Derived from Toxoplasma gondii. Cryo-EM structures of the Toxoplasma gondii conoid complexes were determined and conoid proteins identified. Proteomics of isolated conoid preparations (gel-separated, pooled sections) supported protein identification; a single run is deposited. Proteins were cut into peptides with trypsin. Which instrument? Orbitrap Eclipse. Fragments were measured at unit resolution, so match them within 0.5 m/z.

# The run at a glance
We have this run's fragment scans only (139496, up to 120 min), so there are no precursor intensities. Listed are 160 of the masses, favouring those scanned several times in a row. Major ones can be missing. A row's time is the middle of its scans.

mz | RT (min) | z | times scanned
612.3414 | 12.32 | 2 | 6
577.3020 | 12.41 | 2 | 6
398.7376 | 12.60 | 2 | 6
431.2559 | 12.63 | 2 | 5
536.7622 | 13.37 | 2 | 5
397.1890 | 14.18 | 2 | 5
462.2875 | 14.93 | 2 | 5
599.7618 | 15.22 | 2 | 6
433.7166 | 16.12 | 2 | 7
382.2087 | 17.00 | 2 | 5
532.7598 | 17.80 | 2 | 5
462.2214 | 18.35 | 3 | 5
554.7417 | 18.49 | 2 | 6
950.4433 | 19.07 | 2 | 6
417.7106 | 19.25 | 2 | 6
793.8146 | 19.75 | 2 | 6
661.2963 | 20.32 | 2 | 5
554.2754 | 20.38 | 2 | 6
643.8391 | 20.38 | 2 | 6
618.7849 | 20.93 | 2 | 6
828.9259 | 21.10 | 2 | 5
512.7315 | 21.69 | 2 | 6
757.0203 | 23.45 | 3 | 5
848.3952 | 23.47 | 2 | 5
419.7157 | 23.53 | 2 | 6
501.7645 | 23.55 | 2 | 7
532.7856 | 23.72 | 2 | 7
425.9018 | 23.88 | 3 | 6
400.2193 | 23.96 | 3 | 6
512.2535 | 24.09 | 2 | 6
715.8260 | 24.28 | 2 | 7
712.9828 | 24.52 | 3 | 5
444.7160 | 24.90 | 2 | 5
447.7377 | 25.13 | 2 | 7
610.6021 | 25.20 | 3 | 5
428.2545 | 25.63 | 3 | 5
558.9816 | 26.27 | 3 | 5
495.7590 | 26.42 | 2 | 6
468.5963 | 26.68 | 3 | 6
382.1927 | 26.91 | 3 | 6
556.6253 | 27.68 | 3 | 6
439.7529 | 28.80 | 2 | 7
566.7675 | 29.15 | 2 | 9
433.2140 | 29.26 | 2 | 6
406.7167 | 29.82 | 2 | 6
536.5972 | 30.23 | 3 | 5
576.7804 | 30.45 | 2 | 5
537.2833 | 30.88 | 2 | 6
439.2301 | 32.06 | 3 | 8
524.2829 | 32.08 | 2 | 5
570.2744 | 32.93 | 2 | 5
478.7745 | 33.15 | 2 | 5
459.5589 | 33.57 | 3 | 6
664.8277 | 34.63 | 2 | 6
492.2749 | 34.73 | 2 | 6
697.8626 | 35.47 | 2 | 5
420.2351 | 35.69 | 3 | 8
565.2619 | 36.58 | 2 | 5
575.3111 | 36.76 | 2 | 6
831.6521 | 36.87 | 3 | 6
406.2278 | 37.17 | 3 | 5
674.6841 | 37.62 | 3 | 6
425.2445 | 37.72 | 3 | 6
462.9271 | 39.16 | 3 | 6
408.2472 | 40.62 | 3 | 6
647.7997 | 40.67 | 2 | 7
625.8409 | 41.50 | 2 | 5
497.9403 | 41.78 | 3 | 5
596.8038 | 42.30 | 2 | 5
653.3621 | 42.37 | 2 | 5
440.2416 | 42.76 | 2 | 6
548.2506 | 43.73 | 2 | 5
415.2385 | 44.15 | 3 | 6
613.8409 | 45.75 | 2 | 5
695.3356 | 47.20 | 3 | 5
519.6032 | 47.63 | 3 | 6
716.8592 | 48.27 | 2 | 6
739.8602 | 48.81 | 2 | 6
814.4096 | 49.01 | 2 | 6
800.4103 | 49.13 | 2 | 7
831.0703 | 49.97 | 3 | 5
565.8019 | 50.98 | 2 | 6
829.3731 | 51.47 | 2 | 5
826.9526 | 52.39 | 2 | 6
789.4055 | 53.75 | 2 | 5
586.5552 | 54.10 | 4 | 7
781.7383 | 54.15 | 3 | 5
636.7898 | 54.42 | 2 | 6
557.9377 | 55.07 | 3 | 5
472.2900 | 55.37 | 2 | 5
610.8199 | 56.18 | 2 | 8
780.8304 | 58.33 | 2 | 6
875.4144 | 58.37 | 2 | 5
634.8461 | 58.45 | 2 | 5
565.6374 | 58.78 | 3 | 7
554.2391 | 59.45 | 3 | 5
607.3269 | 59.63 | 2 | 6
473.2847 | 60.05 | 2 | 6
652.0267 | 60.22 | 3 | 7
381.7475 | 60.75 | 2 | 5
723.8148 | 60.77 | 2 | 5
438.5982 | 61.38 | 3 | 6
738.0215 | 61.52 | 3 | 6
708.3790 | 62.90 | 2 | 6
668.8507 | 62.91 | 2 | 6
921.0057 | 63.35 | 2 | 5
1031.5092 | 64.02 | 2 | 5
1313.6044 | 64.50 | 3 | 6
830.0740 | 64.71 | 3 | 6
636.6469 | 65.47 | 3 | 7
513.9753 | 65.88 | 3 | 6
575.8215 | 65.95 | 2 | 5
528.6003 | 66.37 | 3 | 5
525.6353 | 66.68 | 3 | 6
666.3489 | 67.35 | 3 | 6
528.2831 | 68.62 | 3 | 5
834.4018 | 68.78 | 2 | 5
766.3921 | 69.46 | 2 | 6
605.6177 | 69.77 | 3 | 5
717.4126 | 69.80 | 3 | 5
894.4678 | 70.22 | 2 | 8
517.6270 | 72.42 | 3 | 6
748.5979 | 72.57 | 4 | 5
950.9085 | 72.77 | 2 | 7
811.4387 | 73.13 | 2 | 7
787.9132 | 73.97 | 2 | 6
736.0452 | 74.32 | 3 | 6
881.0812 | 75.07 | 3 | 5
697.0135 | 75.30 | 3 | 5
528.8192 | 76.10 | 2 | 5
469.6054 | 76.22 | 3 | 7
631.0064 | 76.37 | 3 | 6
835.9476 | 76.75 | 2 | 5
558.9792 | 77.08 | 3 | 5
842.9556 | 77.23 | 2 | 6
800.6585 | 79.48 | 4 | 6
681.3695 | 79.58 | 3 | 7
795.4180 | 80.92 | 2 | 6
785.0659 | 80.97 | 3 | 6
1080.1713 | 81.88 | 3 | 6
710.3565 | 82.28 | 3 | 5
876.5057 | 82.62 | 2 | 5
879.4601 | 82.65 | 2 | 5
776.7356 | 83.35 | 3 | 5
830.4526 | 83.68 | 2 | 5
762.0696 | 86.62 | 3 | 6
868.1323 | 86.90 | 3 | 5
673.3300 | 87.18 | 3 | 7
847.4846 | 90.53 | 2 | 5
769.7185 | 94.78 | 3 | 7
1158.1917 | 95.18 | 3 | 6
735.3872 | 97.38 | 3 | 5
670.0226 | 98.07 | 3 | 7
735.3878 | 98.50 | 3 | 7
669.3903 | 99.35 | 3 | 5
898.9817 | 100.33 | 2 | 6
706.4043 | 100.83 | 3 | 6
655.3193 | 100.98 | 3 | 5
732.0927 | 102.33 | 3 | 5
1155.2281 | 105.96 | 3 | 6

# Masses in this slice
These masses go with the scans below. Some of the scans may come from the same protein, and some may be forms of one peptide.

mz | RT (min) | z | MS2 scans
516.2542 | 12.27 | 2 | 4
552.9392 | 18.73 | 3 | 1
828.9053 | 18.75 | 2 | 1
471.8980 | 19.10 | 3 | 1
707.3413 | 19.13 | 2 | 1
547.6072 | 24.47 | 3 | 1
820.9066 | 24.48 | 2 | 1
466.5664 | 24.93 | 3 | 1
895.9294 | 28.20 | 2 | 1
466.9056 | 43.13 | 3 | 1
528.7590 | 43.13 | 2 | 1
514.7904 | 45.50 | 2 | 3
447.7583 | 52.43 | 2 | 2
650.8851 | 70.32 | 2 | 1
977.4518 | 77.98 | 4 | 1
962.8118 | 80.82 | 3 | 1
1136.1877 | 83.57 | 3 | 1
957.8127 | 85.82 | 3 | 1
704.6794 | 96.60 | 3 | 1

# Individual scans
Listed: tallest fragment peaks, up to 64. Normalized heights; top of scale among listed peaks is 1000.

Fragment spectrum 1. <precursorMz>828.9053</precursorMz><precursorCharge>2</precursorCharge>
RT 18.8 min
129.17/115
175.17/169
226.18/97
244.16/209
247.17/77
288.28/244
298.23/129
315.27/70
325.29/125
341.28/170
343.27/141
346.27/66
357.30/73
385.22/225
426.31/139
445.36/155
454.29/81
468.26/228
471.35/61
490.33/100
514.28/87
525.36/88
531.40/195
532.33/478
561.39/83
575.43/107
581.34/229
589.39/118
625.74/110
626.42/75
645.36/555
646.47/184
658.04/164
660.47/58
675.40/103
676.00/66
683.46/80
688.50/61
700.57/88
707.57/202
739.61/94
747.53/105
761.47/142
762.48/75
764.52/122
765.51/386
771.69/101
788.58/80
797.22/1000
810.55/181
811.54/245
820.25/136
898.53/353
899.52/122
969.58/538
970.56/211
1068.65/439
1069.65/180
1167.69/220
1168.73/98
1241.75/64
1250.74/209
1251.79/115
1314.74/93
Best match: DKVM(+15.99)VVAHDDNIER (99%)
Peaks accounted for:
ion	m/z
y8	969.58
y9	1068.65
y7	898.53
y10	1167.69
y8 13C	970.56
b2	244.16
y12^2	707.57
y4	531.40
y5	646.47
y9 13C	1069.65
y1	175.17
y11^2	658.04
y6	761.47
b3	343.27
precursor-18^2	820.25
b3-18	325.29
y7 13C	899.52
b5	589.39
y13^2	771.69
b4	490.33
y10 13C	1168.73
b2-18	226.18
y11	1314.74
y4-17	514.28
a5	561.39
y6 13C	762.48
a3	315.27
b6	688.50
a6	660.47

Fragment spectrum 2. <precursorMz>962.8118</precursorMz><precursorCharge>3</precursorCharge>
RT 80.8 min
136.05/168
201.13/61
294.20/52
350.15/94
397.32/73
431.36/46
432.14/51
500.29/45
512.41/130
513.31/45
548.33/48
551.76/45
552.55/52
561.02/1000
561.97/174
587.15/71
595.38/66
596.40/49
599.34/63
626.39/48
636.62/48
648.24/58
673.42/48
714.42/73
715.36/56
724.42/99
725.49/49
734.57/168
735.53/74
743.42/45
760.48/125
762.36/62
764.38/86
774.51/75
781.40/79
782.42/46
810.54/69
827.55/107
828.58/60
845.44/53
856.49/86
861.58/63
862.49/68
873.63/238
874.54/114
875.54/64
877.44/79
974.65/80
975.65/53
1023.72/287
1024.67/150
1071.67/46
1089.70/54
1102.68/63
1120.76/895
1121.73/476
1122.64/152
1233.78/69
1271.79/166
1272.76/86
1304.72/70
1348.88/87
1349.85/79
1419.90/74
Best match: VTGQNM(+15.99)LISETNYADLPPVLDSDHLK (99%)
Peaks accounted for:
ion	m/z
y10^2	561.02
y10	1120.76
y10 13C	1121.73
y9	1023.72
b8	873.63
b13^2	734.57
immonium Y	136.05
y9 13C	1024.67
y4	512.41
b7	760.48
b8 13C	874.54
y7	827.55
y12	1348.88
b8-17	856.49
y12 13C	1349.85
y13	1419.90
y6	714.42
y3	397.32
b12	1304.72
y11	1233.78
y7-17	810.54
y10-18	1102.68
y5	599.34
b2	201.13
y7 13C	828.58
b10	1089.70
b10-18	1071.67
b7-17	743.42
y4 13C	513.31
b5	500.29

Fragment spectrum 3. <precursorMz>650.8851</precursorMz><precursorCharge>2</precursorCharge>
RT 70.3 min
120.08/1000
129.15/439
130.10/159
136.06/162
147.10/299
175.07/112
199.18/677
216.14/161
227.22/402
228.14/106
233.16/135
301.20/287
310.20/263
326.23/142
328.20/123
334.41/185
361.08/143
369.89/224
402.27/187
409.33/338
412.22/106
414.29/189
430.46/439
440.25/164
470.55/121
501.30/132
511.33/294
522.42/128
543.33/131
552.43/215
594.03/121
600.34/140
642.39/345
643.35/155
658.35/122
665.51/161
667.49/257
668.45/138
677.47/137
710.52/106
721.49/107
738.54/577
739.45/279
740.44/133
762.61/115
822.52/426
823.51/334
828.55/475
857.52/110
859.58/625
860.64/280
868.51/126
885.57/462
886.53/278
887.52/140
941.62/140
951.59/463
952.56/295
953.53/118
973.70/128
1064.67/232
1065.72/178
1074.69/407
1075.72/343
Best match: LITNPNFVAALK (99%)
Peaks accounted for:
ion	m/z
immonium F	120.08
a2	199.18
y8	859.58
y1-18	129.15
y8^2	430.46
y10	1074.69
b2	227.22
y10 13C	1075.72
y1	147.10
a5	511.33
y8 13C	860.64
b3-18	310.20
a4	414.29
y4	402.27
y5	501.30
y9	973.70
b5-17	522.42
b3	328.20
y7	762.61

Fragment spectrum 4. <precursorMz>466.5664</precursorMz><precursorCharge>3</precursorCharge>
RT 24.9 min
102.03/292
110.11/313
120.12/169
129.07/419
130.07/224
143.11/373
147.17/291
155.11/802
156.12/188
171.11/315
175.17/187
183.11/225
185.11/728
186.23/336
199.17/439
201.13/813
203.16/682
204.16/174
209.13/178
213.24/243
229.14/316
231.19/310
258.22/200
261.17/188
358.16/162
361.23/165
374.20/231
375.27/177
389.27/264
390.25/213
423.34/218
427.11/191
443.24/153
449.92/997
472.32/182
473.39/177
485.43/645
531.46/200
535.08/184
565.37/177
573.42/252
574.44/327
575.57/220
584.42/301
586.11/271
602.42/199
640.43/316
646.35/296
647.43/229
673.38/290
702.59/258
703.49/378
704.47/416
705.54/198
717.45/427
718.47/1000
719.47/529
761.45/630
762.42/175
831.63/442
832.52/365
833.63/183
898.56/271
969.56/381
Compared with scan 1, this peptide measures about 259.12 Da lighter. Recurring here: that scan's y1, y4, y5, y6, y7 and y8. Shifted by that mass: that scan's b4 to 231.19 (b2 here).
Best match: VMVVAHDDNIER (99%)
Peaks accounted for:
ion	m/z
y7^2	449.92
a2	203.16
y8^2	485.43
y6	761.45
y8	969.56
immonium H	110.11
b2	231.19
y10^2	584.42
y5	646.35
y7	898.56
b2-18	213.24
y4	531.46
y1	175.17
y9^2	535.08
y6 13C	762.42

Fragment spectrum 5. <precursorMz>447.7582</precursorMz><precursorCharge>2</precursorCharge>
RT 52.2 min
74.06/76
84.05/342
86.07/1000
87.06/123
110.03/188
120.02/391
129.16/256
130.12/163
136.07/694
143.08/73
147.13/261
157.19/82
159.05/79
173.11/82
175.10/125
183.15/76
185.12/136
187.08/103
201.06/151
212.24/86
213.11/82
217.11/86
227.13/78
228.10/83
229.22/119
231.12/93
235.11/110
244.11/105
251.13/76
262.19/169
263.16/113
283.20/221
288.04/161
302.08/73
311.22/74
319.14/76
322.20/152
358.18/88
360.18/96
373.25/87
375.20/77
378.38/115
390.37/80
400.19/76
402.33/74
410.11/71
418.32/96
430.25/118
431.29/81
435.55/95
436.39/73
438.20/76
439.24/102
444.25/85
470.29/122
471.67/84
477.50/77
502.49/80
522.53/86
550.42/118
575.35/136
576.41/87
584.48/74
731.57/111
Best match: YFNPLIK (65%) / LSTAFSIR (5%)
Peaks accounted for, assuming the first:
ion	m/z
immonium L/I	86.07
immonium F	120.02
y1	147.13
y1-18	129.16
a2	283.20
y4	470.29
y6	731.57
y3	373.25
y5	584.48
b2	311.22

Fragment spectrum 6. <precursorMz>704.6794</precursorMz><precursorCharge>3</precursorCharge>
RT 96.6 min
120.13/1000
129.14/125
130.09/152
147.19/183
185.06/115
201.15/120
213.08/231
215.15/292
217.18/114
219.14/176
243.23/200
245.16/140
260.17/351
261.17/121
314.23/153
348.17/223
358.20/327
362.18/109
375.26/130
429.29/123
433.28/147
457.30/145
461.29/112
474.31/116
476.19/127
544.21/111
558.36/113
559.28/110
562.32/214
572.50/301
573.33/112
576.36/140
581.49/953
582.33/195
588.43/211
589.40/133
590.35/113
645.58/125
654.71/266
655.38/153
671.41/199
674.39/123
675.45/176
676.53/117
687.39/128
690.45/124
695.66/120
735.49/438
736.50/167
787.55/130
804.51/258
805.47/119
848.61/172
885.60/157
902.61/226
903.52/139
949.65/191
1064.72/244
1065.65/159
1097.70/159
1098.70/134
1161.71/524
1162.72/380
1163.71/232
Best match: LEDVFAEFPDTIM(+15.99)NVDIK (99%)
Peaks accounted for:
ion	m/z
immonium F	120.13
y10^2	581.49
y10	1161.71
y6	735.49
y10 13C	1162.72
y2	260.17
b3	358.20
y10-18^2	572.50
b7	804.51
y9	1064.72
y5	588.43
b2	243.23
y8	949.65
y1	147.19
b6	675.45
y7	848.61
y6 13C	736.50
y9 13C	1065.65
b4	457.30
y3	375.26
b7 13C	805.47
y4	474.31

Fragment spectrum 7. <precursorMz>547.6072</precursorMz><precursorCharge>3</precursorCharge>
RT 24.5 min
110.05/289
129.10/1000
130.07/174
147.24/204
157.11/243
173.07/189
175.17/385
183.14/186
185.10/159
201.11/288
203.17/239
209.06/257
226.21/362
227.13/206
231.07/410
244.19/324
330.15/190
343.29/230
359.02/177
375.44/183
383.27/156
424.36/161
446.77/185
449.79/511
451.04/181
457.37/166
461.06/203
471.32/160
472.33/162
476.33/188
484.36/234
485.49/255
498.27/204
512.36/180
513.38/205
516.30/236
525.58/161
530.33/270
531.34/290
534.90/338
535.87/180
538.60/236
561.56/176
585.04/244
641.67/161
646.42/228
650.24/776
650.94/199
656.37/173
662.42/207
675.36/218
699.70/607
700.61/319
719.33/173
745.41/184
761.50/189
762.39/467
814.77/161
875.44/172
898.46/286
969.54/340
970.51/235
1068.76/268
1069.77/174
Against scan 1, the neutral mass is about 16.00 Da lighter. Shared peaks include scan 1's b2, b3, y1, y4, y5, y6, y7 and y8. Moved by the same mass, divided by the ion's charge: scan 1's y11^2 to 650.24, y12^2 to 699.70.
Best match: DKVMVVAHDDNIER (99%)
Peaks accounted for:
ion	m/z
y11^2	650.24
y12^2	699.70
y7^2	449.79
y1	175.17
b2-18	226.21
y8	969.54
y9^2	534.90
b2	244.19
y4	531.34
immonium H	110.05
y7	898.46
y8^2	485.49
y1-18	157.11
y8 13C	970.51
b3	343.29
y5	646.42
y4-18	513.38
b9^2	498.27
y6	761.50

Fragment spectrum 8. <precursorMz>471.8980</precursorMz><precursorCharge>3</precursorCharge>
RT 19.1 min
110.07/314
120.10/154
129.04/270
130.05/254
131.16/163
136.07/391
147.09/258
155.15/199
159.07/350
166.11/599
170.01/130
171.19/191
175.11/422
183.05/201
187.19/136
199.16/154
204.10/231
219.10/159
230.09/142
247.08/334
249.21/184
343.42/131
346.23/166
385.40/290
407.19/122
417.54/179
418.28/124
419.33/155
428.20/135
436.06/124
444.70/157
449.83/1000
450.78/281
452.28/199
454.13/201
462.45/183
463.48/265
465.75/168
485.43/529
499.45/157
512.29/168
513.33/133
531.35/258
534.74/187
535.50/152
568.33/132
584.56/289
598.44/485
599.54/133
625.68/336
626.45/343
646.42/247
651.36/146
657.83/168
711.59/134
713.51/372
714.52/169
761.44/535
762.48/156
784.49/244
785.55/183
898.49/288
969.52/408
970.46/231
Compared with scan 4, this peptide measures about 15.99 Da heavier. The peaks in common include scan 4's y5, y6, y7, y7^2, y8, y8^2, y9^2 and y10^2. Moved by the same mass: scan 4's b2 to 247.08.
Best match: VM(+15.99)VVAHDDNIER (99%)
Peaks accounted for:
ion	m/z
y7^2	449.83
y6	761.44
y8^2	485.43
y1	175.11
y8	969.52
b2	247.08
immonium H	110.07
y10^2	584.56
y7	898.49
y4	531.35
y5	646.42
y8 13C	970.46
y9^2	534.74
y11^2	657.83
b3	346.23
a2	219.10
b9^2	499.45
y6 13C	762.48

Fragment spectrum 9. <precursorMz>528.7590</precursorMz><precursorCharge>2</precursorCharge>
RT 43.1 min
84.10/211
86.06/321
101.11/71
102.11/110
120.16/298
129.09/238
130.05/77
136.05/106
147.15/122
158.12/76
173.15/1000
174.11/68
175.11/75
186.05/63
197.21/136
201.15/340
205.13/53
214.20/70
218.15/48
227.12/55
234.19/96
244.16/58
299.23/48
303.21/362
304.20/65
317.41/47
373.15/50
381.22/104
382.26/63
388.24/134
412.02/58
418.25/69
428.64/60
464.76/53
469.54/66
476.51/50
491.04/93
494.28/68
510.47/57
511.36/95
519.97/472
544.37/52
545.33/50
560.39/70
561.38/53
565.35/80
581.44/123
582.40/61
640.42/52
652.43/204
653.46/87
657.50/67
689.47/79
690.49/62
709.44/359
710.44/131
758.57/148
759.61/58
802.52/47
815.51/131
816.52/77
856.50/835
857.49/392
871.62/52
Best match: TVFGSFDQR (99%)
Peaks accounted for:
ion	m/z
a2	173.15
y7	856.50
precursor-18^2	519.97
y7 13C	857.49
y2	303.21
y6	709.44
b2	201.15
immonium F	120.16
y5	652.43
y6 13C	710.44
y5 13C	653.46
y4	565.35
y1-17	158.12
y1	175.11
y3	418.25

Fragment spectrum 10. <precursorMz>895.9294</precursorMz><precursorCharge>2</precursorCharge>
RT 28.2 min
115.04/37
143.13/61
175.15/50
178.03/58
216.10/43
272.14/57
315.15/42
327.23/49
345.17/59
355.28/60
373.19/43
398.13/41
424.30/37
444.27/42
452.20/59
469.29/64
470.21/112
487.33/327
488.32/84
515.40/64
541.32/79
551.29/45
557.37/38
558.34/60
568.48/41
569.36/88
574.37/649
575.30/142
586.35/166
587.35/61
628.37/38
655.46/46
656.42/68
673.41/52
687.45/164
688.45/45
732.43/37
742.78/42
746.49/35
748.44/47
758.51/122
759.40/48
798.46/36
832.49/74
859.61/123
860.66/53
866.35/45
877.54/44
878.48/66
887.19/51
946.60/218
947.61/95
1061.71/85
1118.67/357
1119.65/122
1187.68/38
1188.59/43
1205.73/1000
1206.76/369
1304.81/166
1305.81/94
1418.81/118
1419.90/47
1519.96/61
Best match: no reliable match

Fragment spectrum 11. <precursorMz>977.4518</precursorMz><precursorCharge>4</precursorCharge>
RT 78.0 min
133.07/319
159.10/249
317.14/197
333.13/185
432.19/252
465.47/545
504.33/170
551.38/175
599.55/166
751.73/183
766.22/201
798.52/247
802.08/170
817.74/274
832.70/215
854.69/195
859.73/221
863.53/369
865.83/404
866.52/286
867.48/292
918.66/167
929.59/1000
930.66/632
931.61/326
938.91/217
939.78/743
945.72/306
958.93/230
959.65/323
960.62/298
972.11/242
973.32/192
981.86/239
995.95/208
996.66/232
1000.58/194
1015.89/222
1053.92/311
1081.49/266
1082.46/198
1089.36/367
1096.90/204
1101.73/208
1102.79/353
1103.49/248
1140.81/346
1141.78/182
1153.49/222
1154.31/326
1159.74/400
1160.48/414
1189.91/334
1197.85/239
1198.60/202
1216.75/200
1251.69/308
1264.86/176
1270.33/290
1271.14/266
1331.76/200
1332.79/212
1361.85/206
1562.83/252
Best match: VGC(+57.02)DGLM(+15.99)TDRPALQAEWLC(+57.02)SEGLDDTAPAEKDKEL (99%)
Peaks accounted for:
ion	m/z
y8	929.59
y17^2	939.78
y8 13C	930.66
y8^2	465.47
b16^2	865.83
y19^2	1089.36
y29^3	1102.79
y28^3	1053.92
b4	432.19
immonium W	159.10
b10-18	1103.49
y32^3	1197.85
y26^3	981.86
b17^2	958.93
y20^2	1153.49
b18^2	1015.89
y18^2	995.95
y10	1101.73
y11-18	1198.60
b14^2	766.22
y12	1331.76
y11	1216.75
b3	317.14
y9	1000.58
y10^2	551.38
y4	504.33

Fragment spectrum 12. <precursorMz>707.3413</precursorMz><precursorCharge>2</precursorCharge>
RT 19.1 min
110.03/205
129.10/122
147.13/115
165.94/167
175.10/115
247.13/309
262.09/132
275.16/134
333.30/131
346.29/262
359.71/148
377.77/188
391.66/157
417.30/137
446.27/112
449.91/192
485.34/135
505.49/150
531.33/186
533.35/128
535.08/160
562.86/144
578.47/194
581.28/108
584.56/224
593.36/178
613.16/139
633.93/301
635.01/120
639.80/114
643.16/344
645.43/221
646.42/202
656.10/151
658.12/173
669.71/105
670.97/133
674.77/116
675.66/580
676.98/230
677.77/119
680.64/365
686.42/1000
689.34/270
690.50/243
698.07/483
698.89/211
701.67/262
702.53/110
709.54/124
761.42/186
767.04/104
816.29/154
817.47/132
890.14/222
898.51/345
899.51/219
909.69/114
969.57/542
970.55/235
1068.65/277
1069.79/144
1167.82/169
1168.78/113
Same neutral mass as scan 8, at another charge and at about the same time. Recurring here: scan 8's y6, y7, y7^2, y8, y8^2, y9^2, y10^2 and y11^2.
Best match: VM(+15.99)VVAHDDNIER (99%)
Peaks accounted for:
ion	m/z
y8	969.57
precursor-18^2	698.07
y7	898.51
b2	247.13
y9	1068.65
b3	346.29
y8 13C	970.55
y10^2	584.56
y7 13C	899.51
immonium H	110.03
y5	646.42
y7^2	449.91
y4	531.33
y6	761.42
y11^2	658.12
y9^2	535.08
y9 13C	1069.79
y3	417.30
y8^2	485.34
y1	175.10

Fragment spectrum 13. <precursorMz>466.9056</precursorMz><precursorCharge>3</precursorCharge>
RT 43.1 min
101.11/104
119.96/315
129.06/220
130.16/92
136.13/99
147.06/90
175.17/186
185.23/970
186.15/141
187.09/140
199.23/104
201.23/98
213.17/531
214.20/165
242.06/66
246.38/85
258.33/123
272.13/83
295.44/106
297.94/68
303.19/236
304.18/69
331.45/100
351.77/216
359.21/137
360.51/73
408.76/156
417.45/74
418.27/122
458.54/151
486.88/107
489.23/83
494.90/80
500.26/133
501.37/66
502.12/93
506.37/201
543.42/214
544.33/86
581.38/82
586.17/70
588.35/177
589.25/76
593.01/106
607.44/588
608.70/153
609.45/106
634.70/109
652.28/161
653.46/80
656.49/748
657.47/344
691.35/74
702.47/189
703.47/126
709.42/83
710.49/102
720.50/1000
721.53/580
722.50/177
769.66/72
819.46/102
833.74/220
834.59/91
Relative to scan 9, the neutral mass is about 342.19 Da heavier. The peaks in common include scan 9's y1, y2, y3, y5 and y6. Moved by the same mass: that scan's b2 to 543.42 (b5 here).
Best match: VDKTVFGSFDQR (99%)
Peaks accounted for:
ion	m/z
immonium F	119.96
y2	303.19
b5	543.42
y1	175.17
y5	652.28
y3	418.27
y10^2	593.01
b5 13C	544.33
y6	709.42
y5 13C	653.46
y6-18	691.35

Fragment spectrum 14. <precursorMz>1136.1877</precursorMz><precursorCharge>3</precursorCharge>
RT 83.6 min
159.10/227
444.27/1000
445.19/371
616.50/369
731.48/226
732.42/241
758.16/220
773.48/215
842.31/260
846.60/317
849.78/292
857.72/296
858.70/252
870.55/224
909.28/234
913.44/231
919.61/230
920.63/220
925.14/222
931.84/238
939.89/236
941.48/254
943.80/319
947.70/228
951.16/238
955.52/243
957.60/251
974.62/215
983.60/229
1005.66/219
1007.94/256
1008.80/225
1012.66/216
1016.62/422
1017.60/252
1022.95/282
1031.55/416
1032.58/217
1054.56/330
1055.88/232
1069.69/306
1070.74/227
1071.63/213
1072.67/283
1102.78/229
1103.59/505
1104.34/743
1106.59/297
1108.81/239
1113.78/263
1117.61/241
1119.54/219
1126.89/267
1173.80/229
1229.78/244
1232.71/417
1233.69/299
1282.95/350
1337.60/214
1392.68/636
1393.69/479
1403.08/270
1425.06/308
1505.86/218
Best match: VGC(+57.02)DGLMTDRPALQAEWLC(+57.02)SEGLDDTAPAEK isolated at M+1 (85%)
Peaks accounted for:
ion	m/z
y4	444.27
y13	1392.68
y13 13C	1393.69
y10	1016.62
y12	1232.71
y4 13C	445.19
y6	616.50
y8 or y15^2	846.60
y12 13C	1233.69
y25^2	1403.08
b18^2	1007.94
y10 13C	1017.60
b17^2	951.16
y20^2	1102.78
y7	731.48
b14^2	758.16
y14	1505.86
y24^2	1337.60

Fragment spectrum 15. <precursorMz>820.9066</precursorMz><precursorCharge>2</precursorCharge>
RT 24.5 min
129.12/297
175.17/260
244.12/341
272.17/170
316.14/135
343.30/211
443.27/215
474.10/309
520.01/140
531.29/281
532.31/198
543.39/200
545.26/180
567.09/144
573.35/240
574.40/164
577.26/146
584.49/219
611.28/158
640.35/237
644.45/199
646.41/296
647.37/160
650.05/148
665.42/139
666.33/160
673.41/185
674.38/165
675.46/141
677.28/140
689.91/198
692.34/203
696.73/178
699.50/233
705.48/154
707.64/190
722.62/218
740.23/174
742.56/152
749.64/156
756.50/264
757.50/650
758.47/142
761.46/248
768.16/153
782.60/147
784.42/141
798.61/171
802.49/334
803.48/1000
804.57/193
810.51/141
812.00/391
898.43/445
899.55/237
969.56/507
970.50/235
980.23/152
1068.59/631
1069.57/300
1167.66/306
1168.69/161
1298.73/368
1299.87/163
The same neutral mass as scan 7, in a different charge state and at about the same time. The peaks in common include scan 7's y1, y4, y5, y6, y7, y8, y11^2 and y12^2.
Best match: DKVMVVAHDDNIER (99%)
Peaks accounted for:
ion	m/z
y9	1068.59
y8	969.56
y7	898.43
precursor-18^2	812.00
y11	1298.73
b2	244.12
b4	474.10
y10	1167.66
y9 13C	1069.57
y5	646.41
y4	531.29
y1	175.17
y6	761.46
b5	573.35
y7 13C	899.55
y8 13C	970.50
y12^2	699.50
y10^2	584.49
b3	343.30
a6	644.45
y11 13C	1299.87
y10 13C	1168.69
y5 13C	647.37
y11^2	650.05

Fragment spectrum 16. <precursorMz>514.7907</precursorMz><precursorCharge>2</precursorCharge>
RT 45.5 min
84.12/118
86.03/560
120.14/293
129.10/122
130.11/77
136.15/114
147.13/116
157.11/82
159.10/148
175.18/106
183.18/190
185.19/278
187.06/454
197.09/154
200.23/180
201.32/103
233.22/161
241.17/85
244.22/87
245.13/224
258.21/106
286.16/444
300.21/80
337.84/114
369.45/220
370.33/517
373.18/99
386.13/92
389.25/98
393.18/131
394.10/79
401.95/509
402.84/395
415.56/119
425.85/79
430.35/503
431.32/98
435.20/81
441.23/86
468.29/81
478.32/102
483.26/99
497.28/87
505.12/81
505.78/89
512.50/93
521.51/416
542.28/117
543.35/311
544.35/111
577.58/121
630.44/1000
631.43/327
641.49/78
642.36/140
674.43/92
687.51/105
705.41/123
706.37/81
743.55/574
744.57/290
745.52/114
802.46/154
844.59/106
Best match: DAVISIGPTR (99%)
Peaks accounted for:
ion	m/z
y6	630.44
y7	743.55
immonium L/I	86.03
y4	430.35
b2	187.06
b3	286.16
y6 13C	631.43
y5	543.35
y7 13C	744.57
a2	159.10
y5 13C	544.35
y1	175.18
a3 or y2-18	258.21
y3	373.18
y4 13C	431.32
precursor-18^2	505.78
y1-18	157.11
b5-18	468.29

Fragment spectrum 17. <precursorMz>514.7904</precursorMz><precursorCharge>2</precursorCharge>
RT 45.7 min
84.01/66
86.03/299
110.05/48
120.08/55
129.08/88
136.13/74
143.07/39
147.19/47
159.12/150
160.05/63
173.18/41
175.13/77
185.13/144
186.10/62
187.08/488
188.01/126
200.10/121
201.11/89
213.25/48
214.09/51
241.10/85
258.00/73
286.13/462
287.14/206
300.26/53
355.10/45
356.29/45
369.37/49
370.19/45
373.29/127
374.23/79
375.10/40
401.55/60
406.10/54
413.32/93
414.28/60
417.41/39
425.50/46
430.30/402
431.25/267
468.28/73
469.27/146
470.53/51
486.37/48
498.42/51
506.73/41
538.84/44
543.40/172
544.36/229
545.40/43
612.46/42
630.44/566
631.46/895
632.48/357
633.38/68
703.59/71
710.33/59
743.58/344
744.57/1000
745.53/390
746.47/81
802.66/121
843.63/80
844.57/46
The same precursor as scan 16 and at about the same time. The peaks in common include that scan's b2, b3, y1, y3, y4, y5, y6 and y7.
Best match: DAVISIGPTR (99%)
Peaks accounted for:
ion	m/z
y6	630.44
b2	187.08
b3	286.13
y4	430.30
y7	743.58
immonium L/I	86.03
y5	543.40
a2	159.12
y3	373.29
y4-17	413.32
y1	175.13
b5-18	468.28
b5	486.37
y6-18	612.46

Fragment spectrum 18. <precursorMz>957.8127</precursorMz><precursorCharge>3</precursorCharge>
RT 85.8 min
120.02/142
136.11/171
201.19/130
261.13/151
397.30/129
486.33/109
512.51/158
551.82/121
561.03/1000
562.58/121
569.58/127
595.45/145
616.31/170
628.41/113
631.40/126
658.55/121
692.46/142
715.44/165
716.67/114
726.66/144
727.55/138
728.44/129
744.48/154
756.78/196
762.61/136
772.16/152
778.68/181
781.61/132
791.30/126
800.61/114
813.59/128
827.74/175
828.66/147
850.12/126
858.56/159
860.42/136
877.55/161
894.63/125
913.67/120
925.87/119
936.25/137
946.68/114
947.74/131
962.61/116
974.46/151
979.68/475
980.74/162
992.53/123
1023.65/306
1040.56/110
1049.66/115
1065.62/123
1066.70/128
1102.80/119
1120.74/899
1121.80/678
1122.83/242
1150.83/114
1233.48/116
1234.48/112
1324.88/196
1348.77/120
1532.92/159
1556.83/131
Best match: VTGQNMLISETNYADLPPVLDSDHLK isolated at M+1 (85%)
Peaks accounted for:
ion	m/z
y10^2	561.03
y10	1120.74
y10 13C	1121.80
y9	1023.65
immonium Y	136.11
y4 or y9^2	512.51
b7	744.48
b13^2	726.66
b2	201.19
y3	397.30
b6	631.40
y12	1348.77
y10-18	1102.80

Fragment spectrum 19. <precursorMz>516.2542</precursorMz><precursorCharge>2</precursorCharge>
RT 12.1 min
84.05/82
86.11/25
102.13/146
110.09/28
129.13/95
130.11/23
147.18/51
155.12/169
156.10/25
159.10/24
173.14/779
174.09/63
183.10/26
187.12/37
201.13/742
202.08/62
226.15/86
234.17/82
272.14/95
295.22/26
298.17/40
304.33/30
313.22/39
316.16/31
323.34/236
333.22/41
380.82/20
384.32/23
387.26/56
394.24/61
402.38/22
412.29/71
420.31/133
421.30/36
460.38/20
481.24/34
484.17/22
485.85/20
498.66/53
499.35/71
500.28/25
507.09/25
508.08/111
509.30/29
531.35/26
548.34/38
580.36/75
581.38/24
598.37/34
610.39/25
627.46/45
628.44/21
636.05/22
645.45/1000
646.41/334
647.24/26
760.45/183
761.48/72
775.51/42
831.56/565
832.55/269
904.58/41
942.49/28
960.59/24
Best match: AEADPQSVSK (99%)
Peaks accounted for:
ion	m/z
y6	645.45
a2	173.14
b2	201.13
y8	831.56
y6 13C	646.41
y8 13C	832.55
y6^2	323.34
y7	760.45
y4	420.31
precursor-17^2	508.08
b3	272.14
y1-18	129.13
y2	234.17
y7 13C	761.48
b4	387.26
y1	147.18
y6-18	627.46
y3	333.22
y5	548.34
y4 13C	421.30
y3-17	316.16
y9-18	942.49
y5-17	531.35
b2-18	183.10
y9	960.59
y4-18	402.38
b5	484.17

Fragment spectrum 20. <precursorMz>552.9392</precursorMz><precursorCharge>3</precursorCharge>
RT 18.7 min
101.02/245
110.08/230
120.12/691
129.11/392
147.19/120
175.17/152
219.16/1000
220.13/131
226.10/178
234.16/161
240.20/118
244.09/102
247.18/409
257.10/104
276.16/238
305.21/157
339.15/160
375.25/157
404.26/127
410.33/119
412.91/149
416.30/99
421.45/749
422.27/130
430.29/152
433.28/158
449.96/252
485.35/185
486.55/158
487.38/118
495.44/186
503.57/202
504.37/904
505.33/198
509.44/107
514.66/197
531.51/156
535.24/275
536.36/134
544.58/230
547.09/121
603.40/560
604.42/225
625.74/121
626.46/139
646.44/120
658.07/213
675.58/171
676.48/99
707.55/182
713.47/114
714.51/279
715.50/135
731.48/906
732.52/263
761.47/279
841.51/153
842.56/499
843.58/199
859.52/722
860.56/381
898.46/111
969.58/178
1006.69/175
Same neutral mass as scan 1, at another charge and at about the same time. The peaks in common include that scan's b2, y1, y5, y6, y7, y8, y11^2 and y12^2.
Best match: DKVM(+15.99)VVAHDDNIER (99%)
Peaks accounted for:
ion	m/z
y6	761.47
y9^2	535.24
y7^2	449.96
immonium H	110.08
y11^2	658.07
y8^2	485.35
y12^2	707.55
b2-18	226.10
y8	969.58
y1	175.17
precursor-18^3	547.09
y5	646.44
y7	898.46
b2	244.09

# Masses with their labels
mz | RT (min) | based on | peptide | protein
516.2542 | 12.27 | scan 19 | AEADPQSVSK | Glycerophosphodiester phosphodiesterase family protein (A0A7J6K490)
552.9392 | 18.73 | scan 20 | DKVM(+15.99)VVAHDDNIER | Glycerophosphodiester phosphodiesterase family protein (A0A7J6K490)
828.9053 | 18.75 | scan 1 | DKVM(+15.99)VVAHDDNIER | Glycerophosphodiester phosphodiesterase family protein (A0A7J6K490)
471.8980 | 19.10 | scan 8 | VM(+15.99)VVAHDDNIER | Glycerophosphodiester phosphodiesterase family protein (A0A7J6K490)
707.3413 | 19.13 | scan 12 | VM(+15.99)VVAHDDNIER | Glycerophosphodiester phosphodiesterase family protein (A0A7J6K490)
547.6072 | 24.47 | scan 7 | DKVMVVAHDDNIER | Glycerophosphodiester phosphodiesterase family protein (A0A7J6K490)
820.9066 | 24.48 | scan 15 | DKVMVVAHDDNIER | Glycerophosphodiester phosphodiesterase family protein (A0A7J6K490)
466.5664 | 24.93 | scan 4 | VMVVAHDDNIER | Glycerophosphodiester phosphodiesterase family protein (A0A7J6K490)
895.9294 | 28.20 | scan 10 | unknown | -
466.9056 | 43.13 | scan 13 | VDKTVFGSFDQR | Glycerophosphodiester phosphodiesterase family protein (A0A7J6K490)
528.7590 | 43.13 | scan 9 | TVFGSFDQR | Glycerophosphodiester phosphodiesterase family protein (A0A7J6K490)
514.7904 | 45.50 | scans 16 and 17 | DAVISIGPTR | Glycerophosphodiester phosphodiesterase family protein (A0A7J6K490)
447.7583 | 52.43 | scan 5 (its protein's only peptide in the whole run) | YFNPLIK (uncertain) | Large ribosomal subunit protein uL4m (S8EMJ2), if the peptide is right (rests on one peptide)
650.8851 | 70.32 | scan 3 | LITNPNFVAALK | Glycerophosphodiester phosphodiesterase family protein (A0A7J6K490)
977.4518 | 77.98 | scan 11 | VGC(+57.02)DGLM(+15.99)TDRPALQAEWLC(+57.02)SEGLDDTAPAEKDKEL | Glycerophosphodiester phosphodiesterase family protein (A0A7J6K490)
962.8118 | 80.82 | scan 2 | VTGQNM(+15.99)LISETNYADLPPVLDSDHLK | Glycerophosphodiester phosphodiesterase family protein (A0A7J6K490)
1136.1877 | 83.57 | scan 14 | VGC(+57.02)DGLMTDRPALQAEWLC(+57.02)SEGLDDTAPAEK isolated at M+1 | Glycerophosphodiester phosphodiesterase family protein (A0A7J6K490)
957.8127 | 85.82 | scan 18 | VTGQNMLISETNYADLPPVLDSDHLK isolated at M+1 | Glycerophosphodiester phosphodiesterase family protein (A0A7J6K490)
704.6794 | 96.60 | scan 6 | LEDVFAEFPDTIM(+15.99)NVDIK | Glycerophosphodiester phosphodiesterase family protein (A0A7J6K490)

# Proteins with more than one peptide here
- Scans 1, 2, 3, 4, 6, 7, 8, 9, 11, 12, 13, 14, 15, 16, 17, 18, 19 and 20: 11 peptides of Glycerophosphodiester phosphodiesterase family protein (TGRH88_073020, A0A7J6K490). These scans cover residues 96-135, 160-187, 198-209, 220-229, 298-309 and 333-367 of its 367 residues.